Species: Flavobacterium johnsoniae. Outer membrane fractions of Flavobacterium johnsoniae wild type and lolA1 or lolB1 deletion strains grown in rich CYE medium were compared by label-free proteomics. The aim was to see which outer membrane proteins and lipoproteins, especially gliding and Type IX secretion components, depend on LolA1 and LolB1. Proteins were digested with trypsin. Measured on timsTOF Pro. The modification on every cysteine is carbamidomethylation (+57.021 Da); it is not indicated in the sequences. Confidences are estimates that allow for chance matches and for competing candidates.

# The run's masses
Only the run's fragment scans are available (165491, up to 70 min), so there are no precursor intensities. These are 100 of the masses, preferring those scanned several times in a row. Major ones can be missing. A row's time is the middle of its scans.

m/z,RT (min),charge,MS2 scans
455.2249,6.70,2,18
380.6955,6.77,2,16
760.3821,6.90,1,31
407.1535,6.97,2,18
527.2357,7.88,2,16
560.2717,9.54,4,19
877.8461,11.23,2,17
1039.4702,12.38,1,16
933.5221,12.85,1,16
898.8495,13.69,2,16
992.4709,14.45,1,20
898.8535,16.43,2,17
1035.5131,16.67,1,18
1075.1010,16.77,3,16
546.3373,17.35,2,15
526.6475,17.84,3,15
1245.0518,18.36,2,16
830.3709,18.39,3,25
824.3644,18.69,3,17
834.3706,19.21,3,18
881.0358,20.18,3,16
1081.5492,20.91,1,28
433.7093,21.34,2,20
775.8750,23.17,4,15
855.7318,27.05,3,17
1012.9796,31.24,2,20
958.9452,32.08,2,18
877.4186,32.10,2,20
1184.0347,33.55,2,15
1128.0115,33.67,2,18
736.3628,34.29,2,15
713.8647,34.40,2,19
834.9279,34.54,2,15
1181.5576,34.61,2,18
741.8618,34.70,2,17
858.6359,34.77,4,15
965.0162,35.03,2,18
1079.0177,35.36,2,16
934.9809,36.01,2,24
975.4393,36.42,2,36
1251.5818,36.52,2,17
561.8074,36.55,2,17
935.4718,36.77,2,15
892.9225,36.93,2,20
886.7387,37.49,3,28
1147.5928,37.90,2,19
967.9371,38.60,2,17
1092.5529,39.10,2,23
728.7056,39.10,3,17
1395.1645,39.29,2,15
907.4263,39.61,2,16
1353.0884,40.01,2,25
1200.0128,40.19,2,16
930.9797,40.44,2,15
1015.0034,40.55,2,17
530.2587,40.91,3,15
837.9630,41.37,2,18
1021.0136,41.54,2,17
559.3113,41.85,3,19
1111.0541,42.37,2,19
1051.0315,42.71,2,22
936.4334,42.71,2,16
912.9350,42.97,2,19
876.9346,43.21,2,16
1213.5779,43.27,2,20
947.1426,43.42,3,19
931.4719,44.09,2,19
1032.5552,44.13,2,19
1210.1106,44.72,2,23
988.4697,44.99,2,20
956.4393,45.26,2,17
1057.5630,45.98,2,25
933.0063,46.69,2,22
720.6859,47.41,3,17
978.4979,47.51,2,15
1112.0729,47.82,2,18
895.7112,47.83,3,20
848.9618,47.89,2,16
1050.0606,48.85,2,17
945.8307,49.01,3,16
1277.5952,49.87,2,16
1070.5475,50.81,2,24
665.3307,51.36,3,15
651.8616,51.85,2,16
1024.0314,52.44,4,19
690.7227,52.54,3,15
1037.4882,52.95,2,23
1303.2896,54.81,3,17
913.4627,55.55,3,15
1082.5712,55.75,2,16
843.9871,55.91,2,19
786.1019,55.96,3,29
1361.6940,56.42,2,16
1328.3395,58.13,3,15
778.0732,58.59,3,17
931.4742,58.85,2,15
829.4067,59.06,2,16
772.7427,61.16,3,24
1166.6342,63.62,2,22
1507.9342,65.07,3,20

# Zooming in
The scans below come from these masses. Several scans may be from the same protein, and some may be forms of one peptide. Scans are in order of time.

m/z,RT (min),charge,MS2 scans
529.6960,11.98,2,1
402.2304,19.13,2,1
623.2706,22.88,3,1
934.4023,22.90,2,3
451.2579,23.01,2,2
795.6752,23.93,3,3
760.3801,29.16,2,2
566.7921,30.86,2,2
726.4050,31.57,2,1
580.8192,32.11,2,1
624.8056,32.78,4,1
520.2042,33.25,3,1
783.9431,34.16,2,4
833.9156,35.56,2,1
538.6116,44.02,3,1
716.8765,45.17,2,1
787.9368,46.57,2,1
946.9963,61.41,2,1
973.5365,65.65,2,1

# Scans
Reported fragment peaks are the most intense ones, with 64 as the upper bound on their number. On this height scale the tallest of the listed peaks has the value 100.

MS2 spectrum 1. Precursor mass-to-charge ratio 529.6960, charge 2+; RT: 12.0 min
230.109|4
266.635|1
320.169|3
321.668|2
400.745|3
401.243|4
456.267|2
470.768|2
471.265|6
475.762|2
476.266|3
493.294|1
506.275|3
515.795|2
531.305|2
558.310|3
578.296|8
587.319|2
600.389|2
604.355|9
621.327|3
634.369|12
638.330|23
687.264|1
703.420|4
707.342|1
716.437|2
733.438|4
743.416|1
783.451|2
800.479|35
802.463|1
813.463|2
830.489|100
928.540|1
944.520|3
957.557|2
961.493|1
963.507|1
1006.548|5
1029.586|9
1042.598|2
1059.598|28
Assignment: unassigned

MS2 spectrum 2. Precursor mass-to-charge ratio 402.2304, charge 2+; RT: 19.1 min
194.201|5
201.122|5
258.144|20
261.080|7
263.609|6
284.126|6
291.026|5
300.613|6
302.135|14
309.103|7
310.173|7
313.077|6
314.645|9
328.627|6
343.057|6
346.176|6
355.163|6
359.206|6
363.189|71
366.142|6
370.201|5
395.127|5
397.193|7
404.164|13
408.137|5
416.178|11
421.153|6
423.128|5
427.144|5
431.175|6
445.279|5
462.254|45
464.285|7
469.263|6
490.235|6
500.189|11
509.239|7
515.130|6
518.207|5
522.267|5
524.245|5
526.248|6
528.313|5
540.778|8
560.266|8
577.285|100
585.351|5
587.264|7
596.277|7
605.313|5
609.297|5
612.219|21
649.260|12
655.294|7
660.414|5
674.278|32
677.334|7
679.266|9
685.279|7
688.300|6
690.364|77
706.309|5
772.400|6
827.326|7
Assignment: LIDVSEK
Estimated confidence: 99%
Source protein: 3-hydroxybutyryl-CoA dehydrogenase (SAMN05444388_104130, A0A1M5MD39)
Interpreted peaks: y5 at 577.285 | y6 at 690.364 | y3 at 363.189 | y4 at 462.254 | y2-H2O at 258.144 | int(DVS) at 302.135 | y5-NH3 at 560.266 | int(DVS-H2O) at 284.126 | b5 at 528.313

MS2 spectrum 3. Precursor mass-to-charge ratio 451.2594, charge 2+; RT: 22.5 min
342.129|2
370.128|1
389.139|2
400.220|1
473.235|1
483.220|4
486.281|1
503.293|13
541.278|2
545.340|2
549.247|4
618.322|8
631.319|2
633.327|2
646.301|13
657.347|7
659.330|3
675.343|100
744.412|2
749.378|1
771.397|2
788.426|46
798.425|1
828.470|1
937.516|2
Assignment: ILGDNTIR
Estimated confidence: 99%
Source protein: Aspartate-semialdehyde dehydrogenase (asd, A5FKA9)
Interpreted peaks: y6 at 675.343 | y7 at 788.426 | y4 at 503.293 | y5 at 618.322 | y7-NH3 at 771.397

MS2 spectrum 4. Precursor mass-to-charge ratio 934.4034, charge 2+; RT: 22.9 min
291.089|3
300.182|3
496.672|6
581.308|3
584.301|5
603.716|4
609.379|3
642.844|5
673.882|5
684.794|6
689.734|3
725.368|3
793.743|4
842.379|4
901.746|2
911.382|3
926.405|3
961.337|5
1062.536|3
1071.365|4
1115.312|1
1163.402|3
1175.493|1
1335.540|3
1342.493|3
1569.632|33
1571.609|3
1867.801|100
Assignment: NAIPHCDSFEDNGYTK
Estimated confidence: 60%
Source protein: Aspartate-semialdehyde dehydrogenase (asd, A5FKA9), if the peptide is right
Interpreted peaks: parent at 1867.801 | y13 at 1569.632 | y11 at 1335.540 | y10 at 1175.493

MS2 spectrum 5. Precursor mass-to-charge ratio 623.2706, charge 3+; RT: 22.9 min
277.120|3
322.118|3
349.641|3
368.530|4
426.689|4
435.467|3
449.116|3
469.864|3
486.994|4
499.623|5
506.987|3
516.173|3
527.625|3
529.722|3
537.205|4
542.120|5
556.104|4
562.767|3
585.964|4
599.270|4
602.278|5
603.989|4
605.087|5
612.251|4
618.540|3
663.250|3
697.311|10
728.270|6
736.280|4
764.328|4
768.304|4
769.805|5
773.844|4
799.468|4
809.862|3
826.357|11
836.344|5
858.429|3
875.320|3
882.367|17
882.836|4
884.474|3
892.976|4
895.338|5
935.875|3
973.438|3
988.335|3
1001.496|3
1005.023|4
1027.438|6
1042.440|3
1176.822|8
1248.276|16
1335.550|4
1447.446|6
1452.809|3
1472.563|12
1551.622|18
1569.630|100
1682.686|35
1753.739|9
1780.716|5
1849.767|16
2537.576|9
Assignment: NAIPHCDSFEDNGYTK
Estimated confidence: 90%
Source protein: Aspartate-semialdehyde dehydrogenase (asd, A5FKA9)
Interpreted peaks: y13 at 1569.630 | y14 at 1682.686 | y13-H2O at 1551.622 | y12 at 1472.563 | y7 at 826.357 | y6 at 697.311 | y15 at 1753.739 | y12-NH3++ at 728.270 | int(FE) at 277.120 | b9 at 1042.440 | y8 at 973.438

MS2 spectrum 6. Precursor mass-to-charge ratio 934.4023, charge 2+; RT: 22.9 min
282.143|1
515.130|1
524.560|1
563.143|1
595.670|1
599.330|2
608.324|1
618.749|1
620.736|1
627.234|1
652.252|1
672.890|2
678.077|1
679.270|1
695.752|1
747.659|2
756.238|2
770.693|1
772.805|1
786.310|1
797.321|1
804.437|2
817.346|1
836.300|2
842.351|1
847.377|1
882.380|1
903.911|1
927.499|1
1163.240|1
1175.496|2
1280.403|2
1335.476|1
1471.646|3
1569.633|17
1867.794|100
Assignment: NAIPHCDSFEDNGYTK
Estimated confidence: 60%
Source protein: Aspartate-semialdehyde dehydrogenase (asd, A5FKA9), if the peptide is right
Interpreted peaks: parent at 1867.794 | y13 at 1569.633 | y10 at 1175.496 | b3-NH3 at 282.143

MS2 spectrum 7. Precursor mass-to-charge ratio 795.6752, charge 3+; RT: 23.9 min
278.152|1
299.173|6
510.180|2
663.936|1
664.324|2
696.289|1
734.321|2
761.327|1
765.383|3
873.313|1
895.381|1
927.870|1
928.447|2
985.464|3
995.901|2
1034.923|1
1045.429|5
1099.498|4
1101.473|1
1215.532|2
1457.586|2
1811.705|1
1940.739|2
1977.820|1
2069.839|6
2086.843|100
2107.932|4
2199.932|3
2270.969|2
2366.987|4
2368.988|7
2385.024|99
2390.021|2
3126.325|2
Relative to scan 5, the neutral mass is about 517.21 Da heavier. Moved by the same mass: scan 5's y13 to 2086.843 (y17 here), y14 to 2199.932 (y18 here), y15 to 2270.969 (y19 here).
Assignment: NAIPHCDSFEDNGYTKEEMK
Estimated confidence: 99%
Source protein: Aspartate-semialdehyde dehydrogenase (asd, A5FKA9)
Interpreted peaks: y17 at 2086.843 | parent at 2385.024 | b3 at 299.173 | y17-NH3 at 2069.839 | b18-H2O++ at 1045.429 | y9 at 1099.498 | y18 at 2199.932 | y6 at 765.383 | y8 at 985.464 | y19 at 2270.969 | y5 at 664.324 | y7 at 928.447 | int(PHCD) at 510.180 | b13 at 1457.586 | y2 at 278.152 | y17+++ at 696.289 | b8 at 895.381 | y17-H2O++ at 1034.923

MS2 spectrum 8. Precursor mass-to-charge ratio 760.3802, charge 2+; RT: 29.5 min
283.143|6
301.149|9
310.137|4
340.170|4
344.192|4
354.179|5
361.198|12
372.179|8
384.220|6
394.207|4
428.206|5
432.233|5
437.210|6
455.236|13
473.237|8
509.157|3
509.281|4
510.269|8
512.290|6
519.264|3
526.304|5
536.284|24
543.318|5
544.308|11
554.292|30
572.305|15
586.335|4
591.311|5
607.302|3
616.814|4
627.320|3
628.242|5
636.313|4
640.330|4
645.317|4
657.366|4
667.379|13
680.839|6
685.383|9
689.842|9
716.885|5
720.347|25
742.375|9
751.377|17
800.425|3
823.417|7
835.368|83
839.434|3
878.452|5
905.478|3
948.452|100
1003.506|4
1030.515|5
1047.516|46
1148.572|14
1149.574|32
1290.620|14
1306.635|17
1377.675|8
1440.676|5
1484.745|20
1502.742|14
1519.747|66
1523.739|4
Assignment: AAAGTTVIDNSSAWR
Estimated confidence: 99%
Source protein: Aspartate-semialdehyde dehydrogenase (asd, A5FKA9)
Interpreted peaks: y8 at 948.452 | y7 at 835.368 | parent at 1519.747 | y9 at 1047.516 | b7-H2O at 554.292 | y6 at 720.347 | y12 at 1306.635 | parent-H2O++ at 751.377 | b7 at 572.305 | y10 at 1148.572 | b8-H2O at 667.379 | y2 at 361.198 | a7 at 544.308 | b8 at 685.383 | int(AAGT) at 301.149 | b6 at 473.237 | y13 at 1377.675 | y13-NH3++ at 680.839 | b5-H2O at 354.179 | y3 at 432.233 | y9-NH3 at 1030.515 | y12-NH3++ at 645.317 | y4 at 519.264 | b9 at 800.425

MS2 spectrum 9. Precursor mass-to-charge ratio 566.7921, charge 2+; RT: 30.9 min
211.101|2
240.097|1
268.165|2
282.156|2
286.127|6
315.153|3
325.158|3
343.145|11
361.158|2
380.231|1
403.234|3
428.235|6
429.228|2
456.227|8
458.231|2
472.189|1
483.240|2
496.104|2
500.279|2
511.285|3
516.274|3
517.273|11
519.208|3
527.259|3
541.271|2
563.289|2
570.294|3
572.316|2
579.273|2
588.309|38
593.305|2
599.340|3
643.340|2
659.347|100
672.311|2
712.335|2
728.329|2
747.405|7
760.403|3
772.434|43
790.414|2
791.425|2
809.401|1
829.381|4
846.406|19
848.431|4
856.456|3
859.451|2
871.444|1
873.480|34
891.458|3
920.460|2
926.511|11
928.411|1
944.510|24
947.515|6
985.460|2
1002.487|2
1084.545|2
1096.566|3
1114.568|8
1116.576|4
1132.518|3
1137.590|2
Assignment: GMATIAANLDR
Estimated confidence: 99%
Source protein: 3-hydroxybutyryl-CoA dehydrogenase (SAMN05444388_104130, A0A1M5MD39)
Interpreted peaks: y6 at 659.347 | y7 at 772.434 | y5 at 588.309 | y8 at 873.480 | y9 at 944.510 | y4 at 517.273 | y9-H2O at 926.511 | b4-H2O at 343.145 | b5-H2O at 456.227 | y8-H2O++ at 428.235 | y8-NH3 at 856.456 | y3 at 403.234 | y5-H2O at 570.294 | b6-H2O at 527.259 | b8-H2O at 712.335 | b4 at 361.158

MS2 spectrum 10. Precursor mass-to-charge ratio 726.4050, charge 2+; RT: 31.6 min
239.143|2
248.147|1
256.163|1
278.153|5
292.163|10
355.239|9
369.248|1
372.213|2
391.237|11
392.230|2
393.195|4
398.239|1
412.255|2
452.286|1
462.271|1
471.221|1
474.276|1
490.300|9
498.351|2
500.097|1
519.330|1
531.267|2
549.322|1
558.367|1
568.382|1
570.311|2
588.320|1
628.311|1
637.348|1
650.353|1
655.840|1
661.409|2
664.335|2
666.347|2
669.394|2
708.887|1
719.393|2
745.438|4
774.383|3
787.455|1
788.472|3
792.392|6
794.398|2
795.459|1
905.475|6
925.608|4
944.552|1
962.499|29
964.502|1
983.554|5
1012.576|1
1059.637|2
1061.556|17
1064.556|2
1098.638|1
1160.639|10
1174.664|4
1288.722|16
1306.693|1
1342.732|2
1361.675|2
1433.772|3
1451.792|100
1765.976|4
Assignment: YKVVGLQTAVDMK
Estimated confidence: 99%
Source protein: Aspartate-semialdehyde dehydrogenase (asd, A5FKA9)
Interpreted peaks: parent at 1451.792 | y9 at 962.499 | y10 at 1061.556 | y12 at 1288.722 | b3 at 391.237 | b2 at 292.163 | y11 at 1160.639 | b4 at 490.300 | y7 at 792.392 | y8 at 905.475 | y2 at 278.153 | b11 at 1174.664 | y7-H2O at 774.383 | b7 at 788.472 | y6 at 664.335 | b10 at 1059.637 | int(VVGL) at 369.248 | int(VGLQ) at 398.239

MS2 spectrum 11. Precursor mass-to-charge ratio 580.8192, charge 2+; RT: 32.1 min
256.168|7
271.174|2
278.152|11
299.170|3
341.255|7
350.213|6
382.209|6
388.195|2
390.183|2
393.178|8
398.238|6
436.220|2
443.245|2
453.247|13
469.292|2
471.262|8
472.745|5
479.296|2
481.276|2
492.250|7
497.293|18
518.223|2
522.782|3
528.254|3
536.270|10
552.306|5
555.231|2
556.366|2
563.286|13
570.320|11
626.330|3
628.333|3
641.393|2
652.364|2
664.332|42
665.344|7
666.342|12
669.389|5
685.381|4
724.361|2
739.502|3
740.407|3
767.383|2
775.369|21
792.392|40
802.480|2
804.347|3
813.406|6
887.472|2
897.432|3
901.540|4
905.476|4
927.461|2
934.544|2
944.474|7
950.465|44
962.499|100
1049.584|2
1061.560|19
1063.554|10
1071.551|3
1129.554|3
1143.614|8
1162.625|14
Against scan 10, this peptide measures about 291.17 Da lighter. Shared peaks include that scan's y2, y6, y7, y8, y9 and y10.
Assignment: VVGLQTAVDMK
Estimated confidence: 99%
Source protein: Aspartate-semialdehyde dehydrogenase (asd, A5FKA9)
Interpreted peaks: y9 at 962.499 | y6 at 664.332 | y7 at 792.392 | y7-NH3 at 775.369 | y10 at 1061.560 | y5 at 563.286 | y8++ at 453.247 | y2 at 278.152 | y3 at 393.178 | y4 at 492.250 | y9-H2O at 944.474 | b3 at 256.168 | int(VGLQ) at 398.238 | b7 at 669.389 | y9-H2O++ at 472.745 | y8 at 905.476 | y10-NH3++ at 522.782 | int(GLQ) at 299.170 | b7-NH3 at 652.364 | b5-H2O at 479.296 | y8-H2O at 887.472

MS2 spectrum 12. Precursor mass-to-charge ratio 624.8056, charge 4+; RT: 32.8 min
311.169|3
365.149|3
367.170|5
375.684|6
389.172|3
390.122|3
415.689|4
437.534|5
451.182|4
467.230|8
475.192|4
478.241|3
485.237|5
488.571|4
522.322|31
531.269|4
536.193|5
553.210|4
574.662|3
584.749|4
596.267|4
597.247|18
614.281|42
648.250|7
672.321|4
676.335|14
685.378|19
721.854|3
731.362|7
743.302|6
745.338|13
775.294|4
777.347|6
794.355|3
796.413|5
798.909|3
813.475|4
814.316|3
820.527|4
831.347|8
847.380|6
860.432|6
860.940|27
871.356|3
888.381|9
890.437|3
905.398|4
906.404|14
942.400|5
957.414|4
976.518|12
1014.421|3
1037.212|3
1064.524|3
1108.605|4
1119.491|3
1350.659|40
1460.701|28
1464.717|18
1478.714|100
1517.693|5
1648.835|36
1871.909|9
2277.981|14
Assignment: QLENEYAGIQGDMAYKYPIHR
Estimated confidence: 99%
Source protein: Aspartate-semialdehyde dehydrogenase (asd, A5FKA9)
Interpreted peaks: y12 at 1478.714 | b5 at 614.281 | y11 at 1350.659 | y14 at 1648.835 | y4 at 522.322 | y12-H2O at 1460.701 | y5 at 685.378 | b5-NH3 at 597.247 | b16++ at 906.404 | y7 at 976.518 | b8-NH3 at 888.381 | b4-H2O at 467.230 | b7-NH3 at 831.347 | y12-NH3++ at 731.362 | y15++ at 860.432 | b6 at 777.347 | b4 at 485.237 | y13++ at 796.413 | b8 at 905.398 | b5-H2O at 596.267 | y6 at 813.475 | y13+++ at 531.269

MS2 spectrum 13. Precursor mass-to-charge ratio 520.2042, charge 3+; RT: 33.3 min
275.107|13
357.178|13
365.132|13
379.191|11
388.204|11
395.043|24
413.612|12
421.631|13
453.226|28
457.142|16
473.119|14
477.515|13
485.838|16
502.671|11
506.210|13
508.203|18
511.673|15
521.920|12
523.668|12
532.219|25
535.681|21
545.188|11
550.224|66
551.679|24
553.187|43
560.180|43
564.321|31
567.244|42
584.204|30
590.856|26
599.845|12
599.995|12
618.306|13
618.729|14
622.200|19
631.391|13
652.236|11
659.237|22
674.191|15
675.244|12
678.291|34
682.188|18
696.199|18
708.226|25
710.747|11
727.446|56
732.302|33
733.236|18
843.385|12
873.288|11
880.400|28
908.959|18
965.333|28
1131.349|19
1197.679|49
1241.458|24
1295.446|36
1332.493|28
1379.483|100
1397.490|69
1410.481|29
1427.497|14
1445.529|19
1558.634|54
Assignment: no peptide assigned

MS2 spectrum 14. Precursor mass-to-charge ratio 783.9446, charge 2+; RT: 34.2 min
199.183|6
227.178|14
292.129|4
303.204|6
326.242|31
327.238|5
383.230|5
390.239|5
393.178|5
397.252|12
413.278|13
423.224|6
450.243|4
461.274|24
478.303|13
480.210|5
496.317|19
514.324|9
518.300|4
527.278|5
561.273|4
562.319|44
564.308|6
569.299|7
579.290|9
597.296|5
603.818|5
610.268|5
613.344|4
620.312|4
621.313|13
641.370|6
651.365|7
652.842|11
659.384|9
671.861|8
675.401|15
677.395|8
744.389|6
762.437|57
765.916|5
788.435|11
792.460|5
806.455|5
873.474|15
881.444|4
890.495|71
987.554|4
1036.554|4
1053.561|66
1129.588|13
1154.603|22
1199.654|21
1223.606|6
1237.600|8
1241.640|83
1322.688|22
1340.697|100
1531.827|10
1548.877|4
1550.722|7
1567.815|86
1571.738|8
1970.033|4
Assignment: IIVSTYQSITGTGVK
Estimated confidence: 99%
Source protein: Aspartate-semialdehyde dehydrogenase (asd, A5FKA9)
Interpreted peaks: y13 at 1340.697 | y12 at 1241.640 | y9 at 890.495 | y10 at 1053.561 | y8 at 762.437 | y6 at 562.319 | b3 at 326.242 | y5 at 461.274 | y11 at 1154.603 | y13-H2O at 1322.688 | b5-H2O at 496.317 | y9-NH3 at 873.474 | y7 at 675.401 | b2 at 227.178 | y12++ at 621.313 | b4 at 413.278 | b6-H2O at 659.384 | b5 at 514.324 | b6 at 677.395 | y11-NH3++ at 569.299 | a2 at 199.183 | y12-H2O at 1223.606 | y3 at 303.204 | int(TYQ) at 393.178 | y10++ at 527.278 | int(STYQ) at 480.210 | b9-H2O at 987.554 | int(YQ) at 292.129

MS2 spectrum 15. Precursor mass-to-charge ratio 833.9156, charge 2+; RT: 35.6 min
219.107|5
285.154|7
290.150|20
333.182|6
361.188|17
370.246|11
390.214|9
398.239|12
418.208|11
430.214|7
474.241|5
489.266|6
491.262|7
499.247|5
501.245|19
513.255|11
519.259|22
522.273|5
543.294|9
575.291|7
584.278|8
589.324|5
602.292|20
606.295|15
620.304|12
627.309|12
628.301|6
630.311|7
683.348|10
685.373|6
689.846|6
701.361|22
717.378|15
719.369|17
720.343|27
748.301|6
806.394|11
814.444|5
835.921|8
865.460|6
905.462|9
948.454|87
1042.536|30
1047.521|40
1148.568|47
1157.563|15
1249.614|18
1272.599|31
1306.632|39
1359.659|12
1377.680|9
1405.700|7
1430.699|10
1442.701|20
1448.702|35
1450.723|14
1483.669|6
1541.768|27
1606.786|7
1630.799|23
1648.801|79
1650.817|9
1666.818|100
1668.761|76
Relative to scan 8, the neutral mass is about 147.07 Da heavier. Recurring here: scan 8's y6, y8, y9 and y13. Shifted by that mass: scan 8's b6 to 620.304 (b7 here), b7 to 719.369 (b8 here).
Assignment: FAAAGTTVIDNSSAWR
Estimated confidence: 99%
Source protein: Aspartate-semialdehyde dehydrogenase (asd, A5FKA9)
Interpreted peaks: parent at 1666.818 | y8 at 948.454 | b12 at 1148.568 | y9 at 1047.521 | b14 at 1306.632 | y14 at 1448.702 | y6 at 720.343 | b8-H2O at 701.361 | b6 at 519.259 | b3 at 290.150 | b7-H2O at 602.292 | b6-H2O at 501.245 | y11 at 1249.614 | b4 at 361.188 | b8 at 719.369 | y5 at 606.295 | b7 at 620.304 | y13-H2O at 1359.659 | b5 at 418.208 | y14-H2O at 1430.699 | a5 at 390.214 | y13 at 1377.680 | a6 at 491.262 | b9-H2O at 814.444

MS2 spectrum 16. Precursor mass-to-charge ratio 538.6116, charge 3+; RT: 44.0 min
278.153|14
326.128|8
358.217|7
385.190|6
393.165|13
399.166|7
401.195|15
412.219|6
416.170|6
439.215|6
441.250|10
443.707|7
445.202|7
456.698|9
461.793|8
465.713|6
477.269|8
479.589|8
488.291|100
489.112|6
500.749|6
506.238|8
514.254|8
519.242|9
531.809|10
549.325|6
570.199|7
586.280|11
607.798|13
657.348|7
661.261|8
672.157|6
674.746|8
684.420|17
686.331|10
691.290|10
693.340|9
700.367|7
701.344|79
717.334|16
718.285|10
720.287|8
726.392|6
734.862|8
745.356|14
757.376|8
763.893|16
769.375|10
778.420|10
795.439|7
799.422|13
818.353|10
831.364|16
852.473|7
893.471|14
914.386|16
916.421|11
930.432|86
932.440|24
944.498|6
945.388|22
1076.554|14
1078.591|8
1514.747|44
Assignment: VIGMHFMNPVPIMK
Estimated confidence: 90%
Source protein: 3-hydroxybutyryl-CoA dehydrogenase (SAMN05444388_104130, A0A1M5MD39)
Interpreted peaks: y4 at 488.291 | b8 at 930.432 | y12++ at 701.344 | y13 at 1514.747 | y6 at 684.420 | y2 at 278.153 | y9 at 1076.554 | int(VPIM) at 441.250 | int(GMH) at 326.128 | b9++ at 514.254 | int(IGMH) at 439.215 | b8++ at 465.713

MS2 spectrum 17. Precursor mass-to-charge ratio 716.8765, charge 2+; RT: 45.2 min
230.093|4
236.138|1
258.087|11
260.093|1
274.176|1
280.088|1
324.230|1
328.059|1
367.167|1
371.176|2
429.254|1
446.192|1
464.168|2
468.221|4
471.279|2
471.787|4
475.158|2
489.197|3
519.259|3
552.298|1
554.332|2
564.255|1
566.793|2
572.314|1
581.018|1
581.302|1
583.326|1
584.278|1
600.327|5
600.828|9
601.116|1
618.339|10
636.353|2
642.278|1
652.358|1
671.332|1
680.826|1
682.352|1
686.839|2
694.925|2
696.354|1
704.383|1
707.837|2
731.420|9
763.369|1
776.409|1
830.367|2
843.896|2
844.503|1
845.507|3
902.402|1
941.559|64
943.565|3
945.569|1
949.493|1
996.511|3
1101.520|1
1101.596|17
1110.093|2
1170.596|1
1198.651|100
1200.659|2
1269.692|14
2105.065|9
Assignment: YAPCPLLVNMVR
Estimated confidence: 99%
Source protein: 3-hydroxybutyryl-CoA dehydrogenase (SAMN05444388_104130, A0A1M5MD39)
Interpreted peaks: y10 at 1198.651 | y8 at 941.559 | y9 at 1101.596 | y11 at 1269.692 | y5 at 618.339 | y6 at 731.420 | int(CPL) at 371.176 | y8++ at 471.279 | y7 at 844.503 | int(PLL) at 324.230

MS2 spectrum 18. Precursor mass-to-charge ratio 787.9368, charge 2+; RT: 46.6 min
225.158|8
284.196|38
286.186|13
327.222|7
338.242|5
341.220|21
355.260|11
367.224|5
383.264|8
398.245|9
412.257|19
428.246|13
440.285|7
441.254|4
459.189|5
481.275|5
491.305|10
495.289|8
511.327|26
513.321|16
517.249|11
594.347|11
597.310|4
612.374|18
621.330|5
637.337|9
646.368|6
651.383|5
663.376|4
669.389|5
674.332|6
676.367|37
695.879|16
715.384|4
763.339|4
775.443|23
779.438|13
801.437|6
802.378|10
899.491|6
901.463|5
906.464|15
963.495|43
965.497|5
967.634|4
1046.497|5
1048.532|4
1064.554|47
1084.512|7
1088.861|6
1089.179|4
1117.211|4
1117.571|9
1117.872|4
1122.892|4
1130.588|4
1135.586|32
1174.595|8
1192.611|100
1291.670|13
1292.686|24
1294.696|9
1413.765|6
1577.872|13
Assignment: IAVVGATGMVGEVMLK
Estimated confidence: 99%
Source protein: Aspartate-semialdehyde dehydrogenase (asd, A5FKA9)
Interpreted peaks: y12 at 1192.611 | y10 at 1064.554 | y9 at 963.495 | b3 at 284.196 | y6 at 676.367 | y11 at 1135.586 | b6 at 511.327 | y7 at 775.443 | b7 at 612.374 | y14++ at 695.879 | y8 at 906.464 | y13 at 1291.670 | parent-NH3++ at 779.438 | y13-H2O++ at 637.337 | y11-H2O at 1117.571 | y12-H2O at 1174.595 | b4 at 383.264 | b5 at 440.285 | b10 at 899.491 | b8 at 669.389 | b8-H2O at 651.383

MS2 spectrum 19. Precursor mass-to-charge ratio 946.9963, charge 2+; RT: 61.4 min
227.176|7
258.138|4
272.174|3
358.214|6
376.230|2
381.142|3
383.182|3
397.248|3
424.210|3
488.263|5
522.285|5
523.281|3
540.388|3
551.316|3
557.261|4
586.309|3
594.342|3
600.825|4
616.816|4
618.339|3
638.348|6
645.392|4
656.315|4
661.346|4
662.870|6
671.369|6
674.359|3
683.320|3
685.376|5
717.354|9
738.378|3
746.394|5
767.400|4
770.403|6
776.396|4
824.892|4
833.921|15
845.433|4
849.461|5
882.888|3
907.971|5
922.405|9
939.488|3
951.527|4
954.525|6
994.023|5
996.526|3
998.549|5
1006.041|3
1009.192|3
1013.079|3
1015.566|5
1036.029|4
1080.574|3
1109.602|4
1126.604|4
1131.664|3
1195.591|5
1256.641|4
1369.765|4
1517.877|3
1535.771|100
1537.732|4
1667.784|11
Assignment: ILMPMLNEAIETLYNK
Estimated confidence: 90%
Source protein: 3-hydroxybutyryl-CoA dehydrogenase (SAMN05444388_104130, A0A1M5MD39)
Interpreted peaks: y13 at 1535.771 | y14++ at 833.921 | b2 at 227.176 | y5 at 638.348 | b3 at 358.214 | y6 at 767.400 | y8 at 951.527 | y14-H2O++ at 824.892 | b10 at 1126.604 | y9 at 1080.574 | b5 at 586.309

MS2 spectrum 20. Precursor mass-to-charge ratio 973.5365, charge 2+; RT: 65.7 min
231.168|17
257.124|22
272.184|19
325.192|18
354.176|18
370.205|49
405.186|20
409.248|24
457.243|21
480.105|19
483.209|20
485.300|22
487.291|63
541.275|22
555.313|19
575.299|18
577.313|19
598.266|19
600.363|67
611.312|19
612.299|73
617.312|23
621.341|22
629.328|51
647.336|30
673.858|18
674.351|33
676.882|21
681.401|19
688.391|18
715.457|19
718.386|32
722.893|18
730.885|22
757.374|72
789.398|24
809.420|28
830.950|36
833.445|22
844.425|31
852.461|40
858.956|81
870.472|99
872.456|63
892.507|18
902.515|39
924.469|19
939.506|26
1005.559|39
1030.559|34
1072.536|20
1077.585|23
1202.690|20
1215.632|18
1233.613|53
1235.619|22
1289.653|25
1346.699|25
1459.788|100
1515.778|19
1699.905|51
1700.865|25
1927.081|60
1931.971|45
Assignment: GAATNTIQIAEYLIQAGLV
Estimated confidence: 90%
Source protein: Aspartate-semialdehyde dehydrogenase (asd, A5FKA9)
Interpreted peaks: b14 at 1459.788 | b9 at 870.472 | b7-NH3 at 612.299 | b8 at 757.374 | y6 at 600.363 | y5 at 487.291 | b12 at 1233.613 | b7 at 629.328 | b9-H2O at 852.461 | y9 at 1005.559 | b13 at 1346.699 | int(QAG) at 257.124 | int(NTIQ) at 457.243 | b7-H2O at 611.312 | b10-NH3 at 924.469 | y2 at 231.168

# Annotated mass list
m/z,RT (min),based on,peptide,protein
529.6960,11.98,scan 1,unassigned,-
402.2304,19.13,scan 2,LIDVSEK,3-hydroxybutyryl-CoA dehydrogenase (A0A1M5MD39)
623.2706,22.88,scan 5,NAIPHCDSFEDNGYTK,asd
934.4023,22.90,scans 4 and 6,NAIPHCDSFEDNGYTK (uncertain),"asd, if the peptide is right"
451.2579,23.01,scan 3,ILGDNTIR,asd
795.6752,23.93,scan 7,NAIPHCDSFEDNGYTKEEMK,asd
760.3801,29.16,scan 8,AAAGTTVIDNSSAWR,asd
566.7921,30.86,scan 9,GMATIAANLDR,3-hydroxybutyryl-CoA dehydrogenase (A0A1M5MD39)
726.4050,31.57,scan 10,YKVVGLQTAVDMK,asd
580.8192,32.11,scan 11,VVGLQTAVDMK,asd
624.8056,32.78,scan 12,QLENEYAGIQGDMAYKYPIHR,asd
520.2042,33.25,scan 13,unassigned,-
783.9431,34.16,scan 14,IIVSTYQSITGTGVK,asd
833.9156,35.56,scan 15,FAAAGTTVIDNSSAWR,asd
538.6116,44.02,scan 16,VIGMHFMNPVPIMK,3-hydroxybutyryl-CoA dehydrogenase (A0A1M5MD39)
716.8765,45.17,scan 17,YAPCPLLVNMVR,3-hydroxybutyryl-CoA dehydrogenase (A0A1M5MD39)
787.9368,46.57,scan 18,IAVVGATGMVGEVMLK,asd
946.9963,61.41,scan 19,ILMPMLNEAIETLYNK,3-hydroxybutyryl-CoA dehydrogenase (A0A1M5MD39)
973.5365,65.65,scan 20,GAATNTIQIAEYLIQAGLV,asd

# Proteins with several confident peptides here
- Scans 2, 9, 16, 17 and 19: 5 peptides of 3-hydroxybutyryl-CoA dehydrogenase (SAMN05444388_104130, A0A1M5MD39). These scans cover residues 29-35, 40-50, 135-148, 191-206 and 255-266 of its 295 residues.
- Scans 3, 5, 7, 8, 10, 11, 12, 14, 15, 18 and 20: 11 peptides of Aspartate-semialdehyde dehydrogenase (asd, A5FKA9). These scans cover residues 3-18, 50-62, 82-97, 147-161, 165-205, 213-220 and 311-329 of its 329 residues. Scans 4 and 6 may belong here too.